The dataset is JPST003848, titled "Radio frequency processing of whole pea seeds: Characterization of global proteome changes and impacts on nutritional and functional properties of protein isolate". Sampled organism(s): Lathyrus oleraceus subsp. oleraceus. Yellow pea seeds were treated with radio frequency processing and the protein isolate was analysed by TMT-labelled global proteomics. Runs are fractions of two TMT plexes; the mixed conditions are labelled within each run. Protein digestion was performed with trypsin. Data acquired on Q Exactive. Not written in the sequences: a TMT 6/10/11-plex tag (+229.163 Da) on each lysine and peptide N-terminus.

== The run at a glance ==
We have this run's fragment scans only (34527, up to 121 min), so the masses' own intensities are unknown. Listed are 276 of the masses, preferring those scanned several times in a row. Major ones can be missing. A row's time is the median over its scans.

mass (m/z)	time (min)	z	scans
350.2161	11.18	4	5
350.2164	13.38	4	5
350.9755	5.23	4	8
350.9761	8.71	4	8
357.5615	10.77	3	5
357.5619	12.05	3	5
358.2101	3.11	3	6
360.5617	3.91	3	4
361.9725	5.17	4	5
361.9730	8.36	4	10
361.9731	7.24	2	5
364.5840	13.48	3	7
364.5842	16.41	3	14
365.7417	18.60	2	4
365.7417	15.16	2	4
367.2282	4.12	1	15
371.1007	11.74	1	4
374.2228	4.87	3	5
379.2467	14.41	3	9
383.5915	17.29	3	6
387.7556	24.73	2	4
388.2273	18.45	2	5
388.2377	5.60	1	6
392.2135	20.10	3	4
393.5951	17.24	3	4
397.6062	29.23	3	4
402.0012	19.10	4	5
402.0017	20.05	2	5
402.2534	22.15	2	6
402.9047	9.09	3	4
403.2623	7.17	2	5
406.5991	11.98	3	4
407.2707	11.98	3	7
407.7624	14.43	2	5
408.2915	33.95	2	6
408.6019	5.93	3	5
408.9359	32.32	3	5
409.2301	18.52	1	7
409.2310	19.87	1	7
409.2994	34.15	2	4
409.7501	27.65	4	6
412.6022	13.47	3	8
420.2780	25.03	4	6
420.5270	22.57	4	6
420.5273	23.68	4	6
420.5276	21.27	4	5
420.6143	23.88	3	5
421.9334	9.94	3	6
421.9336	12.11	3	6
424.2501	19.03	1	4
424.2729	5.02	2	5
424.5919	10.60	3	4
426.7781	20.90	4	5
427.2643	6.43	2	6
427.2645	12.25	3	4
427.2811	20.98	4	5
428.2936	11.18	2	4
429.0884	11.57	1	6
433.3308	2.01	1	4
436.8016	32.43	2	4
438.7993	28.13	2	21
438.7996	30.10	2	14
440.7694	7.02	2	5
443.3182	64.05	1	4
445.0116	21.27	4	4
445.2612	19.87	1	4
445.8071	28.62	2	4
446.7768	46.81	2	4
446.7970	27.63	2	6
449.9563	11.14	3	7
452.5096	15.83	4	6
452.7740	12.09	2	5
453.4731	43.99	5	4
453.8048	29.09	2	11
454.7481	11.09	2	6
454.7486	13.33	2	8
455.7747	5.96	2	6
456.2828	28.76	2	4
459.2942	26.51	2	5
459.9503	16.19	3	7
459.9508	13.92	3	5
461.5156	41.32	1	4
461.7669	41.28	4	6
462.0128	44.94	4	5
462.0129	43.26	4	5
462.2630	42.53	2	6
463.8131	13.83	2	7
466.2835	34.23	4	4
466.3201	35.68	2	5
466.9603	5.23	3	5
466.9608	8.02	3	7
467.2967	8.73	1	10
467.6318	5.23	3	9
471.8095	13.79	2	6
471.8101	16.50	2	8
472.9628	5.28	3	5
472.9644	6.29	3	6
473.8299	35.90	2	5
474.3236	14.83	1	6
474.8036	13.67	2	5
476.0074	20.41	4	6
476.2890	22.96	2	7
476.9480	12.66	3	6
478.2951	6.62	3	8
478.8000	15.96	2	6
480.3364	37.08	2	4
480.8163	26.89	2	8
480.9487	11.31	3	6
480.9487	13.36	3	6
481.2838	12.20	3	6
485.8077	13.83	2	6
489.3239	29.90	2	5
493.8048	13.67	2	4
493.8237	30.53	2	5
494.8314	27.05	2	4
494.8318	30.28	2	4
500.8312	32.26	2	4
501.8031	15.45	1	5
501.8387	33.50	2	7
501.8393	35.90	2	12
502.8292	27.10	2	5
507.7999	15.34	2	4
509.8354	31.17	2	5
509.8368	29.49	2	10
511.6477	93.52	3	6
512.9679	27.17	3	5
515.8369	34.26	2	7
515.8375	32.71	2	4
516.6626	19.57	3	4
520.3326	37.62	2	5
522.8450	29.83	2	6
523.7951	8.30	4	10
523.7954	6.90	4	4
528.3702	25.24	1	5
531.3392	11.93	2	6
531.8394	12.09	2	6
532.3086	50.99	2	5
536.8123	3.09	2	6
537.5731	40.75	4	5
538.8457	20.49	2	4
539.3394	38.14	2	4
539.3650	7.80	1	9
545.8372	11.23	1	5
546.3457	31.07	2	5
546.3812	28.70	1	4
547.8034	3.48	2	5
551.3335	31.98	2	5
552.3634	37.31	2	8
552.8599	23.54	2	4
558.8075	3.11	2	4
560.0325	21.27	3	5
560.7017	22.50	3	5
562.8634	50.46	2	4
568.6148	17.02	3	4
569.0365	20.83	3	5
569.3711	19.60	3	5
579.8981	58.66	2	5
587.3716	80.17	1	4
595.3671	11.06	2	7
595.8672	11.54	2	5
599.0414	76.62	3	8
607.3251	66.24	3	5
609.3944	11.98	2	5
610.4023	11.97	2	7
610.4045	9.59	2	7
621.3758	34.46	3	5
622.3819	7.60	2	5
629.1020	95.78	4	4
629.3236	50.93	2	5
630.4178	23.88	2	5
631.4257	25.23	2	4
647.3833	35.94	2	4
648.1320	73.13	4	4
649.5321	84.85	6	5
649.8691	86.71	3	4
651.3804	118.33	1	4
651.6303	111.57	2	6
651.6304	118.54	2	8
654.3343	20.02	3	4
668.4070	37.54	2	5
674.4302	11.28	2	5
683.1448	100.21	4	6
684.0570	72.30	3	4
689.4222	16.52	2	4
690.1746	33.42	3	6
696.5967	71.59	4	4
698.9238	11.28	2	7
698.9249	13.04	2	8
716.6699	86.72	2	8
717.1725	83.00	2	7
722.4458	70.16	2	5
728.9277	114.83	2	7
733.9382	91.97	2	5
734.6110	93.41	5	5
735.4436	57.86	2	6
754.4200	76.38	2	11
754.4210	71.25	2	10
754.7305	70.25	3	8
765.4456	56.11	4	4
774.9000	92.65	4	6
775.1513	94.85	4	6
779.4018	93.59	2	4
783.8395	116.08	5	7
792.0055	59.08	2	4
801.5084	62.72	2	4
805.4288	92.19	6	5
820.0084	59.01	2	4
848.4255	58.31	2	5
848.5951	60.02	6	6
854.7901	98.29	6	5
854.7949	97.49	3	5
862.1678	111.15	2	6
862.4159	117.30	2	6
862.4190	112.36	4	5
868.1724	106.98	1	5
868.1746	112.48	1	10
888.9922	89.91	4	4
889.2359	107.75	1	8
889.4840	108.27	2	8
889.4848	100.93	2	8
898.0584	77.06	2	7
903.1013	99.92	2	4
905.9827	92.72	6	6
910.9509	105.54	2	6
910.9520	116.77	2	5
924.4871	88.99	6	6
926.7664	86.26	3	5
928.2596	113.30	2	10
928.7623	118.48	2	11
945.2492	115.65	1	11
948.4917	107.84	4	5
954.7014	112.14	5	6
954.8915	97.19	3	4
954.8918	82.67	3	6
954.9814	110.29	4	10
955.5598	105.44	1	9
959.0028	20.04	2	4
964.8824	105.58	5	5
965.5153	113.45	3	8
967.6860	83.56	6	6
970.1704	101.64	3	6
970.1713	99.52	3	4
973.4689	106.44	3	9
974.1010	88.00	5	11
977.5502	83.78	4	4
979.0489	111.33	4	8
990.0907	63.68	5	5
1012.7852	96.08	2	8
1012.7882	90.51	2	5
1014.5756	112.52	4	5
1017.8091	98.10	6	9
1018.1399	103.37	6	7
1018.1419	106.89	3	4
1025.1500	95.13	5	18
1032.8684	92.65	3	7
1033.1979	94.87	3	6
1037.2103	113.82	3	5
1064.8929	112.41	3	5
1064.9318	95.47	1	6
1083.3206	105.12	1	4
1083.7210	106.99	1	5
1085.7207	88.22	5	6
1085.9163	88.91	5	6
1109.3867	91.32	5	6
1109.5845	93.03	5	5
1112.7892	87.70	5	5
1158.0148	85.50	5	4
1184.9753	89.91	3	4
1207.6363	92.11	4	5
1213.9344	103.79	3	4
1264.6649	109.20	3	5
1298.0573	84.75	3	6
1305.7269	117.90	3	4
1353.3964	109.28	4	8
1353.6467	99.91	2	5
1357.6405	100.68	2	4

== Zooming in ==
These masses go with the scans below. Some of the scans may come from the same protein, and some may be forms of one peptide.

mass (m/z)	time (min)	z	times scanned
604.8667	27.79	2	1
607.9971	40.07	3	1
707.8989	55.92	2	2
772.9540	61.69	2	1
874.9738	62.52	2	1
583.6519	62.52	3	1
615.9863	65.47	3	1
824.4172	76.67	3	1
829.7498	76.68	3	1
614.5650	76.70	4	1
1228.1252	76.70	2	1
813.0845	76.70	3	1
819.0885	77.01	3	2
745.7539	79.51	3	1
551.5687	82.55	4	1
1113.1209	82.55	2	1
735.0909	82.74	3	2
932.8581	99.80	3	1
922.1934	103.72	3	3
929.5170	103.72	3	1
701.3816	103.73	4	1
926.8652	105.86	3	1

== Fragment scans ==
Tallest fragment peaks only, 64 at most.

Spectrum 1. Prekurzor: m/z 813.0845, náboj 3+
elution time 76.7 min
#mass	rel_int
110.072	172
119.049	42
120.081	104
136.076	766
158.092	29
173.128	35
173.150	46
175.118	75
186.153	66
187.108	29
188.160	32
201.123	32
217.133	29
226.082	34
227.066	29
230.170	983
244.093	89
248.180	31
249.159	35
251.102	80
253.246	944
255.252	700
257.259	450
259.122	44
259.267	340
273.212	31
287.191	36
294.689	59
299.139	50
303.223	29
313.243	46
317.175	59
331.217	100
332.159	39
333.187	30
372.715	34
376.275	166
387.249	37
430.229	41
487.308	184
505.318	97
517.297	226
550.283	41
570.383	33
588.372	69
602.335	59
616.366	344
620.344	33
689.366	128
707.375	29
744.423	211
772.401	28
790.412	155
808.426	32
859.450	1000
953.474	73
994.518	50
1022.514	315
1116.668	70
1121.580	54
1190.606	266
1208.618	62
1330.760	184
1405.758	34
Labelled peaks: no ion series assigned
Likeliest peptide: unidentified

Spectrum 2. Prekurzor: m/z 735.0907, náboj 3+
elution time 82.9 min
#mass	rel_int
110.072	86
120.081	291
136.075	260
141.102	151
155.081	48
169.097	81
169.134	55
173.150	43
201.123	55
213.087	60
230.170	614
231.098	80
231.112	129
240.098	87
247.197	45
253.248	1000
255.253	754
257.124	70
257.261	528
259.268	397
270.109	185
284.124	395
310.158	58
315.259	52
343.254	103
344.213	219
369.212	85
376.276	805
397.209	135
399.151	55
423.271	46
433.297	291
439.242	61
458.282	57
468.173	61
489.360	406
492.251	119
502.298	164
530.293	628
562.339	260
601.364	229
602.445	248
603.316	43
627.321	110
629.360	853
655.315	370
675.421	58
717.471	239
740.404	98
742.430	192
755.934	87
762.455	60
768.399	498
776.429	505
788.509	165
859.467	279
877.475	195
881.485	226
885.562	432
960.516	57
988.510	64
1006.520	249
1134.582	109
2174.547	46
Labelled peaks:
b3 629.360
y1 376.276
b2 530.293
cleaved tag 230.170
b4 776.429
y6 885.562
y2 489.360
int. PAD 284.124
immonium F 120.081
b5-H2O 859.467
b6 1006.520
y3 602.445
y4 717.471
a3 601.364
b1 344.213
b5 877.475
y5 788.509
a2 502.298
int. PA-CO 141.102
int. LPAD 397.209
b7 1134.582
int. PA 169.097
int. TE 231.098
b6-H2O 988.510
int. TE-H2O 213.087
Likeliest peptide: NWVFTEQALPADLIK
Match probability: 0.99

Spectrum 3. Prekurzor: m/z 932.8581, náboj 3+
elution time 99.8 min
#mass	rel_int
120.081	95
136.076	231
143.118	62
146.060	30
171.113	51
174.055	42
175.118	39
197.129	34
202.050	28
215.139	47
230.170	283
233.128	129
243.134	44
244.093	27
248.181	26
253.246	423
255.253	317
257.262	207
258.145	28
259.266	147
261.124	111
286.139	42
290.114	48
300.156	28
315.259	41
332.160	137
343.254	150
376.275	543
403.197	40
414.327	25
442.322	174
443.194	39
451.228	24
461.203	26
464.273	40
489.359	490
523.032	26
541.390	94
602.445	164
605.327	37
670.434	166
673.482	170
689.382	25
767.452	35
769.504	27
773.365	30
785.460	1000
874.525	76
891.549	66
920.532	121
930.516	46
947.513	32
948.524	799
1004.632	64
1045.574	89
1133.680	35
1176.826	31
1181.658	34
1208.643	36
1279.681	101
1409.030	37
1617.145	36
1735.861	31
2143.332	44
Labelled peaks:
b5 785.460
b6 948.524
y1 376.275
y2 489.359
cleaved tag 230.170
immonium Y 136.076
b2 442.322
y4 673.482
b4 670.434
y3 602.445
b1 343.254
int. IW[Dioxidation] 332.160
int. YP-CO 233.128
a6 920.532
int. YP 261.124
b9 1279.681
b3 541.390
b7 1045.574
y5-NH3 874.525
y5 891.549
y6 1004.632
int. AV-CO 143.118
int. AV 171.113
int. W[Dioxidation]A 290.114
int. LE-CO 215.139
b6-H2O 930.516
int. LE 243.134
int. AVD 286.139
a1 315.259
int. IW[Dioxidation]A 403.197
int. EIW[Dioxidation]-H2O 443.194
b8 1208.643
b5-H2O 767.452
y7 1133.680
int. GLE 300.156
int. EIW[Dioxidation] 461.203
a2 414.327
Likeliest peptide: LVVEDYPYAVDGLEIW[Dioxidation]AIIK
Match probability: 0.90

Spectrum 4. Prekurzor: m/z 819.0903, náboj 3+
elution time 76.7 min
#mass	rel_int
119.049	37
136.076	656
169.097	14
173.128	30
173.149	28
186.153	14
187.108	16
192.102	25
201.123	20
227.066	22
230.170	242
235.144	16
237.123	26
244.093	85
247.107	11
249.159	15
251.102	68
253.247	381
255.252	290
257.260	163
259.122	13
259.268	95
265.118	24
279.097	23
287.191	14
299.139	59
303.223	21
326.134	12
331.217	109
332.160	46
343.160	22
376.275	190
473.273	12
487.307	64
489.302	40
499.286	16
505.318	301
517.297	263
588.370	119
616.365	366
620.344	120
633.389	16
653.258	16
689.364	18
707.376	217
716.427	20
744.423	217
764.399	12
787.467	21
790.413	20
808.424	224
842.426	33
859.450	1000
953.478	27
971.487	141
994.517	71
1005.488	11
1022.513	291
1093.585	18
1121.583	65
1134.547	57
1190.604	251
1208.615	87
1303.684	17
Labelled peaks:
b5 859.450
immonium Y 136.076
b3 616.365
y2 505.318
b6 1022.513
b2 517.297
b8-H2O 1190.604
cleaved tag 230.170
y5 808.424
b4 744.423
y4 707.376
y1 376.275
y6 971.487
y3 620.344
a3 588.370
b1 331.217
b8 1208.615
int. QD 244.093
a6 994.517
int. DY-CO 251.102
b7 1121.583
y2-H2O 487.307
y7 1134.547
a2 489.302
b5-NH3 842.426
int. SL-CO 173.128
y6-H2O 953.478
int. YT-CO 237.123
int. YT 265.118
int. DY 279.097
int. VQD 343.160
a1 303.223
int. SL 201.123
a4 716.427
y5-H2O 790.413
a7 1093.585
y4-H2O 689.364
b9-H2O 1303.684
int. VS 187.108
b2-H2O 499.286
int. VS-H2O 169.097
int. YT-H2O 247.107
b6-NH3 1005.488
Likeliest peptide: TWVQDYVSLYYTSDEK
Match probability: 0.99

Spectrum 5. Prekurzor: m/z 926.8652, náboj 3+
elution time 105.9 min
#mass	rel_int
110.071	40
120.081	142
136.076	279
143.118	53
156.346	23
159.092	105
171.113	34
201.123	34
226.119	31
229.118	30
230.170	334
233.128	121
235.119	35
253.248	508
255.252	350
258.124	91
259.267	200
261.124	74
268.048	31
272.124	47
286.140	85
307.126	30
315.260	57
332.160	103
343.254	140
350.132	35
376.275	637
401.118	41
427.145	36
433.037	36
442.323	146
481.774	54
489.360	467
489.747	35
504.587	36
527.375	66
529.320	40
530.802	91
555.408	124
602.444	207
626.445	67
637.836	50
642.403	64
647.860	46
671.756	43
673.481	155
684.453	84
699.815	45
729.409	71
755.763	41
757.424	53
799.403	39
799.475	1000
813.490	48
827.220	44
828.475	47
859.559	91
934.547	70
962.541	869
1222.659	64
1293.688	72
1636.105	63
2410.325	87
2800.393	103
Labelled peaks: no ion series assigned
Likeliest peptide: unassigned

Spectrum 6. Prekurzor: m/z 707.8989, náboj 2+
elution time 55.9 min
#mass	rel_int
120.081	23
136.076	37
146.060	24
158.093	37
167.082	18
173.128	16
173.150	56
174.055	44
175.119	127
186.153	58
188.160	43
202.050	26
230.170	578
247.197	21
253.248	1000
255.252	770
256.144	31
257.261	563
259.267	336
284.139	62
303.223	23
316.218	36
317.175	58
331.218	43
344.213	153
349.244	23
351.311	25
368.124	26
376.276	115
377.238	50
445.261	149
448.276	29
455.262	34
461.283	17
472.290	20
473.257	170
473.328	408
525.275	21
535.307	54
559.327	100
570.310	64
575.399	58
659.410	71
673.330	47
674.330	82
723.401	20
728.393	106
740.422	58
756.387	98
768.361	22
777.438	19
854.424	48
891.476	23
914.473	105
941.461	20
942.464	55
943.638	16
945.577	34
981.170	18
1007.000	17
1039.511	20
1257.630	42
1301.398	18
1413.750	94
Labelled peaks:
cleaved tag 230.170
y2 473.328
b2 473.257
b1 344.213
a2 445.261
y1 376.276
a4 728.393
a5 914.473
b4 756.387
y3 659.410
b3 570.310
b5 942.464
a1 316.218
b6 1039.511
Likeliest peptide: NEPWWPK
Match probability: 0.99

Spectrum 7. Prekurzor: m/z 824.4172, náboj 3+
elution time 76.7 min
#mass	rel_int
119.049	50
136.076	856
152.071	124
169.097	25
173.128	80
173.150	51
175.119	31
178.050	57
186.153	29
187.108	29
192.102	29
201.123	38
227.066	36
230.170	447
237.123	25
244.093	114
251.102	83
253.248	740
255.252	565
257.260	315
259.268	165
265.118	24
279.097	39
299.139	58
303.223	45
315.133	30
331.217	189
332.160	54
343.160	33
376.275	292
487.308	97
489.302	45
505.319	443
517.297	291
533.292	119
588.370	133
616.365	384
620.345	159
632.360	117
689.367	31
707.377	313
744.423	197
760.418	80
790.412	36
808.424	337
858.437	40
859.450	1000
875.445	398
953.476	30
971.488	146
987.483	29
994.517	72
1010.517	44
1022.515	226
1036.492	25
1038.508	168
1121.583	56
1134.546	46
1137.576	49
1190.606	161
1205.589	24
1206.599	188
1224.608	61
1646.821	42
Labelled peaks:
immonium Y 136.076
cleaved tag 230.170
y2 505.319
b5 875.445
y5 808.424
y4 707.377
y1 376.275
b1 331.217
b8-H2O 1206.599
b6 1038.508
y3 620.345
y6 971.488
b2 533.292
b3 632.360
int. QD 244.093
y2-H2O 487.308
int. DY-CO 251.102
int. SL-CO 173.128
b4 760.418
b8 1224.608
b7 1137.576
y7 1134.546
a1 303.223
a6 1010.517
int. DY 279.097
int. SL 201.123
y5-H2O 790.412
int. VQD 343.160
y4-H2O 689.367
y6-H2O 953.476
int. VS 187.108
int. VS-H2O 169.097
int. YT-CO 237.123
int. YT 265.118
Likeliest peptide: TW[Oxidation]VQDYVSLYYTSDEK
Match probability: 0.45
Not ruled out: another sequence or form (confidence 0.55)

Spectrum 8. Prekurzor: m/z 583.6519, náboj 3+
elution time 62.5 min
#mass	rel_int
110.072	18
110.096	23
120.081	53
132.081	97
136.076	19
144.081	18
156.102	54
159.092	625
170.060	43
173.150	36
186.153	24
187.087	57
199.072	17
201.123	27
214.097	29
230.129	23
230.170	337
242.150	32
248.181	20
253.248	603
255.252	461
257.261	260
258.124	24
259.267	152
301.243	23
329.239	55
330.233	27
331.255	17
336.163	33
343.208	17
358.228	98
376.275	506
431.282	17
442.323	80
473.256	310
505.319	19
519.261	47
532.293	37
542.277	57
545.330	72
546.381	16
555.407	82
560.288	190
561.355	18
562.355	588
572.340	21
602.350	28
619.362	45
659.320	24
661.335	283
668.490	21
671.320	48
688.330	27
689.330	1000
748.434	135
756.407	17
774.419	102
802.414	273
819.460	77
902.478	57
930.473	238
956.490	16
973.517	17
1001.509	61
Labelled peaks:
b4 689.330
immonium W 159.092
y2 562.355
y1 376.275
cleaved tag 230.170
b2 473.256
a4 661.335
b5 802.414
b6 930.473
b3 560.288
y3 748.434
a5 774.419
b1 358.228
y2-NH3 545.330
b7 1001.509
b3-H2O 542.277
a6 902.478
b4-H2O 671.320
a3 532.293
int. LQ 242.150
a1 330.233
int. AW 258.124
int. AW-CO 230.129
a7 973.517
Likeliest peptide: QDSELQAWWK
Match probability: 0.99

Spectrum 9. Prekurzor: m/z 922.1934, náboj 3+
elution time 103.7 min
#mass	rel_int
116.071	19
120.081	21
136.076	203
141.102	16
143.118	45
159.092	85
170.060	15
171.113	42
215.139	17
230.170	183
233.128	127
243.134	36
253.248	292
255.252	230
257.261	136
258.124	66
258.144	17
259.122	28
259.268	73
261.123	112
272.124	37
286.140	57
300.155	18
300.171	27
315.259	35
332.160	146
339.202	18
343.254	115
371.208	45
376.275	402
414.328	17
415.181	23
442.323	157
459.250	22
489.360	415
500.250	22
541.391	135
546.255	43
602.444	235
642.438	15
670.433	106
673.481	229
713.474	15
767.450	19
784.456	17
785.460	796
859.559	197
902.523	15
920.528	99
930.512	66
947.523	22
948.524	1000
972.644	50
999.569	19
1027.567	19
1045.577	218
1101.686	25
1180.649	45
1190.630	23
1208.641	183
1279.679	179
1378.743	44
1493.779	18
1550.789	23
Compared with scan 3, this peptide measures about 31.99 Da lighter. Shared peaks include that scan's b6, b7, b8, b9, y1, y2, y3 and y4. Shifted by that mass: scan 3's y5 to 859.559, y6 to 972.644, y7 to 1101.686.
Labelled peaks:
b6 948.524
b5 785.460
y2 489.360
y1 376.275
y3 602.444
y4 673.481
b7 1045.577
immonium Y 136.076
y5 859.559
cleaved tag 230.170
b8 1208.641
b9 1279.679
b2 442.323
int. PYA 332.160
b3 541.391
int. YP-CO 233.128
b1 343.254
int. YP 261.123
b4 670.433
a6 920.528
immonium W 159.092
int. WA 258.124
b6-H2O 930.512
int. AVD 286.140
y6 972.644
int. AV-CO 143.118
a8 1180.649
int. IWA 371.208
b10 1378.743
int. PYAVD 546.255
int. AV 171.113
int. VDG 272.124
int. LE 243.134
a1 315.259
int. IW 300.171
y7 1101.686
int. DGLE 415.181
b8-H2O 1190.630
b12 1550.789
int. EIWA 500.250
b7-H2O 1027.567
b5-H2O 767.450
b11 1493.779
int. GLE 300.155
a2 414.328
int. LE-CO 215.139
a4 642.438
Likeliest peptide: LVVEDYPYAVDGLEIWAIIK
Match probability: 0.99

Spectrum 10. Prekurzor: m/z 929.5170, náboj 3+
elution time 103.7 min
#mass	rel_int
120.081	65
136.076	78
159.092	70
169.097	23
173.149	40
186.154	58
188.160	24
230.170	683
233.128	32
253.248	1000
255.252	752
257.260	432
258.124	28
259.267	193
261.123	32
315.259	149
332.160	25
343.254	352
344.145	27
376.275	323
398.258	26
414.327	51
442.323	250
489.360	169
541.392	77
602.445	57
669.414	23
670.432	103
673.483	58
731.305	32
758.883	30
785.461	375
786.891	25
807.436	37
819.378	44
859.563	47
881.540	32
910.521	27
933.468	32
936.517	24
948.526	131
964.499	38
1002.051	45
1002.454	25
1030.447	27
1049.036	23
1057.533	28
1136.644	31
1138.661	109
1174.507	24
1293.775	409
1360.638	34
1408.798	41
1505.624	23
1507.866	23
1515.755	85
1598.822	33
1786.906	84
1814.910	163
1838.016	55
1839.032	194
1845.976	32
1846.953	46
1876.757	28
Against scan 9, this peptide measures about 21.97 Da heavier. The peaks in common include scan 9's b4, b5, b6, y1, y2, y3, y4 and y5. Moved by the same mass: scan 9's b11 to 1515.755.
Labelled peaks:
cleaved tag 230.170
b5 785.461
b1 343.254
y1 376.275
b2 442.323
y14 1839.032
y2 489.360
b14 1814.910
a1 315.259
b6 948.526
b4 670.432
b11 1515.755
a14 1786.906
immonium Y 136.076
b3 541.392
immonium W 159.092
y4 673.483
y3 602.445
a2 414.327
y5 859.563
y10 1408.798
int. VED 344.145
int. PYA 332.160
y11 1507.866
Likeliest peptide: LVVEDYPYAVDGLEIWAIIK, carrying a sodium ion in place of a proton (+21.982 Da) at an undetermined site
Match probability: 0.90

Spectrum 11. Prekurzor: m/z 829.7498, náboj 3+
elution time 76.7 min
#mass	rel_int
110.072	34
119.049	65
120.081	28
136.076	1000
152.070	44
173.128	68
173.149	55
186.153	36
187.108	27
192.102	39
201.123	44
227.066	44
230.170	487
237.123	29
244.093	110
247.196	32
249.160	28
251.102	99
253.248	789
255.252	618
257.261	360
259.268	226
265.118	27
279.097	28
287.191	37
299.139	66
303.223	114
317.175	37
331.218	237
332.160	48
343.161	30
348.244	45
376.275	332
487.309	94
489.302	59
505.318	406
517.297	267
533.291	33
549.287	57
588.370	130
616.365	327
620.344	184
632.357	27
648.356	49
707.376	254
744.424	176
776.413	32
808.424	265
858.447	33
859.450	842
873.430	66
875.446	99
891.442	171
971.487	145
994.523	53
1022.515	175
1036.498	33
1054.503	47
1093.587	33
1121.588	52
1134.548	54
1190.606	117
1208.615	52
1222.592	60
Labelled peaks: no ion series assigned
Likeliest peptide: no confident match

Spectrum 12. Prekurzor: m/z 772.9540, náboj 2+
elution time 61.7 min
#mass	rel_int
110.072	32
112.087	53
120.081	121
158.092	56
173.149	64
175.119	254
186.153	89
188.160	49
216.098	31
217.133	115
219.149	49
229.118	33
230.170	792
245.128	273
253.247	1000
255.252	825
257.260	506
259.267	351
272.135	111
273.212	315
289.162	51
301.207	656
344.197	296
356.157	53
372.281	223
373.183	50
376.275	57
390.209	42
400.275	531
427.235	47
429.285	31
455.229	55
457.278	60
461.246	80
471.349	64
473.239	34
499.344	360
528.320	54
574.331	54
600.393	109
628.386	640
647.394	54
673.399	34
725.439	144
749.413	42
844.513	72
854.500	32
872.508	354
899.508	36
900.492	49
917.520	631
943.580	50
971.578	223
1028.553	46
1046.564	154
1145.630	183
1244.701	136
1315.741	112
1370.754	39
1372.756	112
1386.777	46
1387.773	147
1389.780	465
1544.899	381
Labelled peaks:
cleaved tag 230.170
b1 301.207
b4 628.386
y8 917.520
b2 400.275
parent 1544.899
b3 499.344
b6 872.508
a1 273.212
int. PFV 344.197
int. PF 245.128
y1 175.119
b7 971.578
a2 372.281
y10 1145.630
y9 1046.564
b5 725.439
y11 1244.701
immonium F 120.081
int. PF-CO 217.133
y2-NH3 272.135
a4 600.393
y4 461.246
a6 844.513
a3 471.349
int. PFVI 457.278
y1-NH3 158.092
y5 574.331
int. PFVIA 528.320
immonium R-NH3 112.087
y2 289.162
y3-NH3 373.183
a7 943.580
y8-NH3 900.492
y9-H2O 1028.553
y3 390.209
y8-H2O 899.508
int. VEPF 473.239
y6 673.399
int. VE 229.118
b6-H2O 854.500
int. TN 216.098
Likeliest peptide: AVVEPFVIATNR
Match probability: 0.99

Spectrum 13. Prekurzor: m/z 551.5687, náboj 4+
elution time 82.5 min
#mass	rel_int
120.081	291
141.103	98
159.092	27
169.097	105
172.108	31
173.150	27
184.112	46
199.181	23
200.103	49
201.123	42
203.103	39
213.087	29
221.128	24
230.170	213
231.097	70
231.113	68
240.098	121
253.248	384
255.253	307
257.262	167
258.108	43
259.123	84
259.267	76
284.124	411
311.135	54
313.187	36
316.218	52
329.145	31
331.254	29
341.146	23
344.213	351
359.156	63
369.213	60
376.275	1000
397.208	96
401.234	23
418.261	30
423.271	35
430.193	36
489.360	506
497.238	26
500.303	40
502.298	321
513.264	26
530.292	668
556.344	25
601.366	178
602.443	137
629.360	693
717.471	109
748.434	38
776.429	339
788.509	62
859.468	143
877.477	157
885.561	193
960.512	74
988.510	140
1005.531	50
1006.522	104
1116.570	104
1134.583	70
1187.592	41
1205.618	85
Same neutral mass as scan 2, at another charge and at about the same time. Shared peaks include scan 2's b6, b7, y1, y2, y3, y4, y5 and y6.
Labelled peaks:
y1 376.275
b3 629.360
b2 530.292
y2 489.360
int. PAD 284.124
b1 344.213
b4 776.429
a2 502.298
immonium F 120.081
cleaved tag 230.170
y6 885.561
a3 601.366
b5 877.477
b5-H2O 859.468
b6-H2O 988.510
y3 602.443
int. EQ-H2O 240.098
y4 717.471
int. PA 169.097
b6 1006.522
b7-H2O 1116.570
int. PA-CO 141.103
int. LPAD 397.208
b8 1205.618
int. TE 231.097
b7 1134.583
int. TEQ 359.156
y5 788.509
int. EQA-H2O 311.135
a1 316.218
int. QA 200.103
int. EQ 258.108
int. TE-CO 203.103
a4 748.434
int. QAL 313.187
int. TEQA 430.193
int. EQA 329.145
int. QA-CO 172.108
int. TE-H2O 213.087
immonium W 159.092
b2-NH3 513.264
int. TEQ-H2O 341.146
Likeliest peptide: NWVFTEQALPADLIK
Match probability: 0.99

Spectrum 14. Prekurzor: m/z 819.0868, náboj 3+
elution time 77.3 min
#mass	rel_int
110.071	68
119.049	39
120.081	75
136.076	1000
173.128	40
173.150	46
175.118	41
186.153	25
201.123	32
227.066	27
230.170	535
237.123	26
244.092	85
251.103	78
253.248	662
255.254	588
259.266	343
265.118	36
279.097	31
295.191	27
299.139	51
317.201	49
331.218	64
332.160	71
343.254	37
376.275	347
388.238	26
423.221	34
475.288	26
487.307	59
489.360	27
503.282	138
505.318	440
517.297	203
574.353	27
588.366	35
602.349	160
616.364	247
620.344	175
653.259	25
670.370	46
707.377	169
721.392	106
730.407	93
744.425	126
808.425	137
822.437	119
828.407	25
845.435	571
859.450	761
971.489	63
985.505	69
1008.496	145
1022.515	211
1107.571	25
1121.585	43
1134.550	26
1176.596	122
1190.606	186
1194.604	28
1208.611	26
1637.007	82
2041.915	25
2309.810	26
Same precursor as scan 4. The peaks in common include that scan's b8, y1, y2, y3, y4, y5, y6 and y7.
Labelled peaks:
immonium Y 136.076
b5 859.450
cleaved tag 230.170
y2 505.318
y1 376.275
b3 616.364
b6 1022.515
b2 517.297
b8-H2O 1190.606
y3 620.344
y4 707.377
y5 808.425
b4 744.425
int. QD 244.092
int. DY-CO 251.103
b1 331.218
y6 971.489
y2-H2O 487.307
b7 1121.585
int. SL-CO 173.128
int. YT 265.118
a3 588.366
int. SL 201.123
int. DY 279.097
int. YT-CO 237.123
b8 1208.611
y7 1134.550
Likeliest peptide: TWVQDYVSLYYTSDEK
Match probability: 0.99

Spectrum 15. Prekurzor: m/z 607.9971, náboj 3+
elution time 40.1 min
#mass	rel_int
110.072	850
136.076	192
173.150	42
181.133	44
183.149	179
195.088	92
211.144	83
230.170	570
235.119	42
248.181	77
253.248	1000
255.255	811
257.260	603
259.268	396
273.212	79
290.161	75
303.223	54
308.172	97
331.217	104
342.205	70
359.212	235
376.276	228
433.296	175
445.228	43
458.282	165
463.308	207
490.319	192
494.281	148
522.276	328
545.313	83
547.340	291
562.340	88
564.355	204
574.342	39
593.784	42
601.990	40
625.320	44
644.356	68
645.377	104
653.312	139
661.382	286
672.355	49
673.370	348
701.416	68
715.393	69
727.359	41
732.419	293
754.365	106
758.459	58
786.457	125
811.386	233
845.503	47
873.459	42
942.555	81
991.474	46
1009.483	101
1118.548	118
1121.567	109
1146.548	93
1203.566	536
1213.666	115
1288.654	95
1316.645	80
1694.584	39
Labelled peaks:
immonium H 110.072
cleaved tag 230.170
b4 673.370
y1 376.276
y2 463.308
y3 564.355
immonium Y 136.076
b2 458.282
b5 786.457
b8 1121.567
a4 645.377
b3 545.313
y4-H2O^2+ 342.205
y4 701.416
a5 758.459
y6 873.459
parent-H2O^3+ 601.990
Likeliest peptide: LDSQIYGDHTSK
Match probability: 0.99

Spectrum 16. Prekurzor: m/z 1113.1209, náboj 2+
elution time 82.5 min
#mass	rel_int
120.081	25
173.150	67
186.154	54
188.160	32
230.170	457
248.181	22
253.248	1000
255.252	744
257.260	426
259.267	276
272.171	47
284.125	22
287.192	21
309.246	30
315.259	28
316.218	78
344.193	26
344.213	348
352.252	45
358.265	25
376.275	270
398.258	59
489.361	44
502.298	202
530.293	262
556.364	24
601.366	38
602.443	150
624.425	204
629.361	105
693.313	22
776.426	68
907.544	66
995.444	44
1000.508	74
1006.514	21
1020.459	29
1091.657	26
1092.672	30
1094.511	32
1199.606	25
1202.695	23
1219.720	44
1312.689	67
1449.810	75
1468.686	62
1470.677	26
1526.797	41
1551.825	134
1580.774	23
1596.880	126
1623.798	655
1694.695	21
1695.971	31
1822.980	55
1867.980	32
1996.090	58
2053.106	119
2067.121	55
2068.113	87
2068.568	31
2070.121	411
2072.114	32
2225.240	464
Compared with scan 2, this peptide measures about 21.98 Da heavier. The peaks in common include scan 2's b1, b2, b3, b4, b6, y1, y2 and y3. Shifted by that mass: that scan's y6 to 907.544.
Labelled peaks:
b12 1623.798
parent 2225.240
cleaved tag 230.170
b1 344.213
y1 376.275
b2 530.293
a2 502.298
y3 602.443
y12 1596.880
b3 629.361
a1 316.218
y11 1449.810
b4 776.426
y6 907.544
y9 1219.720
y2 489.361
a3 601.366
y8 1091.657
y1-H2O 358.265
immonium F 120.081
y9-NH3 1202.695
b6 1006.514
Likeliest peptide: NWVFTEQALPADLIK + a sodium ion in place of a proton (+21.982 Da) (site open)
Match probability: 0.90

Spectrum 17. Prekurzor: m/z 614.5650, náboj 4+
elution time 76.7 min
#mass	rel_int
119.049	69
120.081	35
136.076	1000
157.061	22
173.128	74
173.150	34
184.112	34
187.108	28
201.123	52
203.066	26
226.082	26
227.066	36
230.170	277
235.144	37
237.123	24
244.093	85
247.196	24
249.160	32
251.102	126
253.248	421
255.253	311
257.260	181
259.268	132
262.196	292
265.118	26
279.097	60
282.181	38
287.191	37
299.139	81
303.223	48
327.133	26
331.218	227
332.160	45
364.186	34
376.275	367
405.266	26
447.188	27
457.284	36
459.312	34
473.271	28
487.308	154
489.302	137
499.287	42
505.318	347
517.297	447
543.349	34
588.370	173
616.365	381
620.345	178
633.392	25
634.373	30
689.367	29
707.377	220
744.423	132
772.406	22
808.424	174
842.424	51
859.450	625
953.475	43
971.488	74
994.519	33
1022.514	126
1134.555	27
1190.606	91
The same neutral mass as scan 14, at another charge. The peaks in common include that scan's b6, y1, y2, y3, y4, y5, y6 and y7.
Labelled peaks:
immonium Y 136.076
b5 859.450
b2 517.297
b3 616.365
y1 376.275
y2 505.318
cleaved tag 230.170
b1 331.218
y4 707.377
y3 620.345
y5 808.424
a3 588.370
y2-H2O 487.308
a2 489.302
b4 744.423
b6 1022.514
int. DY-CO 251.102
b8-H2O 1190.606
int. QD 244.093
int. YY-CO 299.139
int. SL-CO 173.128
y6 971.488
int. DY 279.097
int. SL 201.123
b5-NH3 842.424
a1 303.223
y6-H2O 953.475
b2-H2O 499.287
int. SLY 364.186
a6 994.519
y4-H2O 689.367
int. VS 187.108
y7 1134.555
int. SD 203.066
int. YT 265.118
int. YY 327.133
int. YT-CO 237.123
Likeliest peptide: TWVQDYVSLYYTSDEK
Match probability: 0.99

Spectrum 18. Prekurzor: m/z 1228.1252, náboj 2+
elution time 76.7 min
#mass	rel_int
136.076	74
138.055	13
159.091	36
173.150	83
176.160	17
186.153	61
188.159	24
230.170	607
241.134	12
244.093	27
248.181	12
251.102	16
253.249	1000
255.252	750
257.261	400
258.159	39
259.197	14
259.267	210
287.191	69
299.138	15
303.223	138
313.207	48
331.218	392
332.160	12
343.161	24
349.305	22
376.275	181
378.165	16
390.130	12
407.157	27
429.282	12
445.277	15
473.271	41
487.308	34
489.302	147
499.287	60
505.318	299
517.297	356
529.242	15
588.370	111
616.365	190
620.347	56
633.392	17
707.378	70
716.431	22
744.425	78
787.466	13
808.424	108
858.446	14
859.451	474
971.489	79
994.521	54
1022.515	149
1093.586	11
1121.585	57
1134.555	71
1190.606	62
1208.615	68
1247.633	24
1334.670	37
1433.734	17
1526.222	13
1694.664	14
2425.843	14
The same neutral mass as scan 14, in a different charge state. The peaks in common include that scan's b8, y1, y2, y3, y4, y5, y6 and y7.
Labelled peaks:
cleaved tag 230.170
b5 859.451
b1 331.218
b2 517.297
y2 505.318
b3 616.365
y1 376.275
b6 1022.515
a2 489.302
a1 303.223
a3 588.370
y5 808.424
y6 971.489
b4 744.425
immonium Y 136.076
y7 1134.555
y4 707.378
b8 1208.615
b8-H2O 1190.606
b2-H2O 499.287
b7 1121.585
y3 620.347
a6 994.521
y9 1334.670
immonium W 159.091
y2-H2O 487.308
int. QD 244.093
int. QDY 407.157
int. VQD 343.161
y8 1247.633
a4 716.431
y10 1433.734
int. DYV 378.165
int. WVQD 529.242
a7 1093.586
Likeliest peptide: TWVQDYVSLYYTSDEK
Match probability: 0.99

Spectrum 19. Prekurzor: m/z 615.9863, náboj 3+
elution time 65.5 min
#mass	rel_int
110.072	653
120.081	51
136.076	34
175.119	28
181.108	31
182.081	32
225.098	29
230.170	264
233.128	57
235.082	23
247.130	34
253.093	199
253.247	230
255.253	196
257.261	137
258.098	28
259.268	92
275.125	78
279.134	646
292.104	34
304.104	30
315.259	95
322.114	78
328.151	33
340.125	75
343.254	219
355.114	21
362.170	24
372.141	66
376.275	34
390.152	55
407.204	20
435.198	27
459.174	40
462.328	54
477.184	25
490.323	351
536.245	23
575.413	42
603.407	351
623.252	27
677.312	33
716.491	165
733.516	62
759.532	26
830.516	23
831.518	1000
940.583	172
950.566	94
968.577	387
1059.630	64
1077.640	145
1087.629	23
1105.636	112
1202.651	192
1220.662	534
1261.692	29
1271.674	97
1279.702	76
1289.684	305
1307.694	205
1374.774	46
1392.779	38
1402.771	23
Labelled peaks:
b5 831.518
immonium H 110.072
y2 279.134
b8 1220.662
b6 968.577
b3 603.407
b2 490.323
b9-H2O 1289.684
cleaved tag 230.170
b1 343.254
b9 1307.694
int. DH 253.093
b8-H2O 1202.651
a6 940.583
b4 716.491
a7 1077.640
b7 1105.636
a1 315.259
b6-H2O 950.566
int. HDS-H2O 322.114
int. HH 275.125
a9 1279.702
int. HDS 340.125
int. DHH 390.152
a2 462.328
immonium F 120.081
a3 575.413
immonium Y 136.076
int. HH-CO 247.130
y6-CH4SO 677.312
y1 182.081
int. DH-CO 225.098
int. HHDS 477.184
y3-CH4SO 362.170
b7-H2O 1087.629
b10-H2O 1402.771
Likeliest peptide: LFLLDHHDSIM[Oxidation]PY
Match probability: 0.95

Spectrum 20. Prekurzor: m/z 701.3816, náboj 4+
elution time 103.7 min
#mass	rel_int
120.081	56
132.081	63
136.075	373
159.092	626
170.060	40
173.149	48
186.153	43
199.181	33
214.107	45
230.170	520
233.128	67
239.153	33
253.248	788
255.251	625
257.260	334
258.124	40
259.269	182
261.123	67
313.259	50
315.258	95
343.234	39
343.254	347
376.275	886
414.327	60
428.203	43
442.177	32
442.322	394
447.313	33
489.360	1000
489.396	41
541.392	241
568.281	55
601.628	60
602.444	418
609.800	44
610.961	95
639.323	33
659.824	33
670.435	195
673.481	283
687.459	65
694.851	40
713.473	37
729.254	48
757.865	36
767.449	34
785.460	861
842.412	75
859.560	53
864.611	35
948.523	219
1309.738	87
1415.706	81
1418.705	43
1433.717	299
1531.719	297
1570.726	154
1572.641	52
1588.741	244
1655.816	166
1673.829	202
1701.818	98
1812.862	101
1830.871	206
Against scan 9, the neutral mass is about 37.94 Da heavier. The peaks in common include scan 9's b4, b5, b6, y1, y2, y3, y4 and y5. Moved by the same mass: that scan's b11 to 1531.719, b12 to 1588.741.
Labelled peaks:
y2 489.360
y1 376.275
b5 785.460
immonium W 159.092
cleaved tag 230.170
y3 602.444
b2 442.322
immonium Y 136.075
b1 343.254
b11 1531.719
y4 673.481
b12 1588.741
b3 541.392
b6 948.523
b14 1830.871
a13 1673.829
b4 670.435
b12-H2O 1570.726
b14-H2O 1812.862
b13 1701.818
a1 315.258
int. YP 261.123
int. YP-CO 233.128
a2 414.327
y5 859.560
int. WA 258.124
b5-H2O 767.449
Likeliest peptide: LVVEDYPYAVDGLEIWAIIK with a calcium ion in place of two protons (+37.947 Da) (unlocalised)
Match probability: 0.90

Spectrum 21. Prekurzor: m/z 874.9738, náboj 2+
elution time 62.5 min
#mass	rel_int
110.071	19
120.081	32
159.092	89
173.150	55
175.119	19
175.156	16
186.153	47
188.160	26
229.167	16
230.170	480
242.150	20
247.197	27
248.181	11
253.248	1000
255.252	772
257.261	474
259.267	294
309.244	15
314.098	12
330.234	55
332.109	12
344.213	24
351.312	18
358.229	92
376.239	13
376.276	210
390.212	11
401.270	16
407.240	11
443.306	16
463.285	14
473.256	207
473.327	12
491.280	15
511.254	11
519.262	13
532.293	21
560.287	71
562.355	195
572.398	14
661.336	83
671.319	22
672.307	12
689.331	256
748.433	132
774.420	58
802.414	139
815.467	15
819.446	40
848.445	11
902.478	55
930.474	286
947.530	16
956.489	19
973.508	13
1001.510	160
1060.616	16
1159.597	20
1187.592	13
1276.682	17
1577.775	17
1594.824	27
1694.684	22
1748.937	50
The same neutral mass as scan 8, in a different charge state and at about the same time. Shared peaks include scan 8's b3, b4, b5, b6, b7, y1, y2 and y3.
Labelled peaks:
cleaved tag 230.170
b6 930.474
b4 689.331
y1 376.276
b2 473.256
y2 562.355
b7 1001.510
b5 802.414
y3 748.433
b1 358.229
immonium W 159.092
a4 661.336
b3 560.287
a5 774.420
a6 902.478
a1 330.234
parent 1748.937
b4-H2O 671.319
a3 532.293
a8 1159.597
y8 1276.682
y6 1060.616
y5 947.530
a7 973.508
b8 1187.592
int. DSE-H2O 314.098
int. DSE 332.109
b4-NH3 672.307
Likeliest peptide: QDSELQAWWK
Match probability: 0.99

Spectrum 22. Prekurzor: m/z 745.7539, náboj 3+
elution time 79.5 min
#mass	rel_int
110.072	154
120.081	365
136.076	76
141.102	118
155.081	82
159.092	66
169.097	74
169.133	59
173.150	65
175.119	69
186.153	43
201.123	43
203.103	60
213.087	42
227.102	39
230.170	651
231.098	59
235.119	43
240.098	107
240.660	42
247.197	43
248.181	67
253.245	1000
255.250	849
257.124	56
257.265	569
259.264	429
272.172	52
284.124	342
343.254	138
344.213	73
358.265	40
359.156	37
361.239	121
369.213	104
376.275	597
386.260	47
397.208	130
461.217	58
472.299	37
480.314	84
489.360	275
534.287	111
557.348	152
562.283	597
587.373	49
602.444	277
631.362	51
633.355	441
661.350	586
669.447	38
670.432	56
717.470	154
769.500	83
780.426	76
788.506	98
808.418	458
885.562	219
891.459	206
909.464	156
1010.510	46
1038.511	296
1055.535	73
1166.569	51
Against scan 2, this peptide measures about 31.99 Da heavier. Recurring here: that scan's b1, y1, y2, y3, y4, y5 and y6. Moved by the same mass: scan 2's b2 to 562.283, b3 to 661.350, b4 to 808.418, b5 to 909.464, b6 to 1038.511.
Labelled peaks:
cleaved tag 230.170
y1 376.275
b2 562.283
b3 661.350
b4 808.418
a3 633.355
immonium F 120.081
int. PAD 284.124
b6 1038.511
y3 602.444
y2 489.360
y6 885.562
b5-H2O 891.459
b5 909.464
y4 717.470
int. LPAD 397.208
int. PA-CO 141.102
a2 534.287
y5 788.506
a4 780.426
int. PA 169.097
b1 344.213
immonium W 159.092
int. TE-CO 203.103
int. TE 231.098
b7 1166.569
a6 1010.510
int. TE-H2O 213.087
y1-H2O 358.265
int. TEQ 359.156
Likeliest peptide: NW[Dioxidation]VFTEQALPADLIK
Match probability: 0.90

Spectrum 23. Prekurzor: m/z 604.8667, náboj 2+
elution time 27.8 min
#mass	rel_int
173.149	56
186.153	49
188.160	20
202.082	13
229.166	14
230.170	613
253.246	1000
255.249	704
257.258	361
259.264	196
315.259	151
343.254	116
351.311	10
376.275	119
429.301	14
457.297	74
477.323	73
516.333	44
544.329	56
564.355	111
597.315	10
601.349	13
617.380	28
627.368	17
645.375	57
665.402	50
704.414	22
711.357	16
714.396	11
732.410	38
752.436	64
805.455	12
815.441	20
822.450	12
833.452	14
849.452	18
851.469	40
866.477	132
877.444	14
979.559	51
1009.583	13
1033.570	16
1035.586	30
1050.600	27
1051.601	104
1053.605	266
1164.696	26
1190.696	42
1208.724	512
Labelled peaks:
cleaved tag 230.170
parent 1208.724
a1 315.259
y6 866.477
y1 376.275
b1 343.254
y3 564.355
b2 457.297
y2 477.323
y5 752.436
b4 645.375
b3 544.329
y4 665.402
a3 516.333
b5 732.410
a4 617.380
a5 704.414
b6-H2O 815.441
y6-NH3 849.452
b4-H2O 627.368
a2 429.301
b6 833.452
a6 805.455
b5-H2O 714.396
Likeliest peptide: INSTSTK
Match probability: 0.99

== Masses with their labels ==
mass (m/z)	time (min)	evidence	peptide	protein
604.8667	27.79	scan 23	INSTSTK	LOX1.3
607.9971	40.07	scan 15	LDSQIYGDHTSK	LOX1.3
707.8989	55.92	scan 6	NEPWWPK	LOX1.3
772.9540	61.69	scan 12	AVVEPFVIATNR	LOX1.3
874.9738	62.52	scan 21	QDSELQAWWK	LOX1.3
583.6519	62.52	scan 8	QDSELQAWWK	LOX1.3
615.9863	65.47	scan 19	LFLLDHHDSIM[Oxidation]PY	LOX1.3
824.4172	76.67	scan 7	TW[Oxidation]VQDYVSLYYTSDEK (only a guess)	LOX1.3, if the peptide is right
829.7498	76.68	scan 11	unknown	-
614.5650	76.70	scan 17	TWVQDYVSLYYTSDEK	LOX1.3
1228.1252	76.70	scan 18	TWVQDYVSLYYTSDEK	LOX1.3
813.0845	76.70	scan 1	unknown	-
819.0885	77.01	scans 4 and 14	TWVQDYVSLYYTSDEK	LOX1.3
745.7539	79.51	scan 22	NW[Dioxidation]VFTEQALPADLIK	LOX1.3
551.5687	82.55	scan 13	NWVFTEQALPADLIK	LOX1.3
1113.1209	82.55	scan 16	NWVFTEQALPADLIK and a sodium ion in place of a proton (+21.982 Da), position not fixed by the fragments	LOX1.3
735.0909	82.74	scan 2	NWVFTEQALPADLIK	LOX1.3
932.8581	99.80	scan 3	LVVEDYPYAVDGLEIW[Dioxidation]AIIK	LOX1.3
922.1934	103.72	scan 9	LVVEDYPYAVDGLEIWAIIK	LOX1.3
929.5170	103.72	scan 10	LVVEDYPYAVDGLEIWAIIK plus a sodium ion in place of a proton (+21.982 Da), site not determined	LOX1.3
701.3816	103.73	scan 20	LVVEDYPYAVDGLEIWAIIK + a calcium ion in place of two protons (+37.947 Da) (site open)	LOX1.3
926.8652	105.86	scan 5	unknown	-

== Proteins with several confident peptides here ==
- Scans 2, 3, 4, 6, 8, 9, 10, 12, 13, 14, 15, 16, 17, 18, 19, 20, 21, 22 and 23: 9 peptides of Seed linoleate 9S-lipoxygenase-3 (LOX1.3, P09918). These scans cover residues 393-404, 428-440, 444-450, 528-539, 596-610, 626-661, 664-673 and 685-691 of its 861 residues. Scan 7 may belong here too.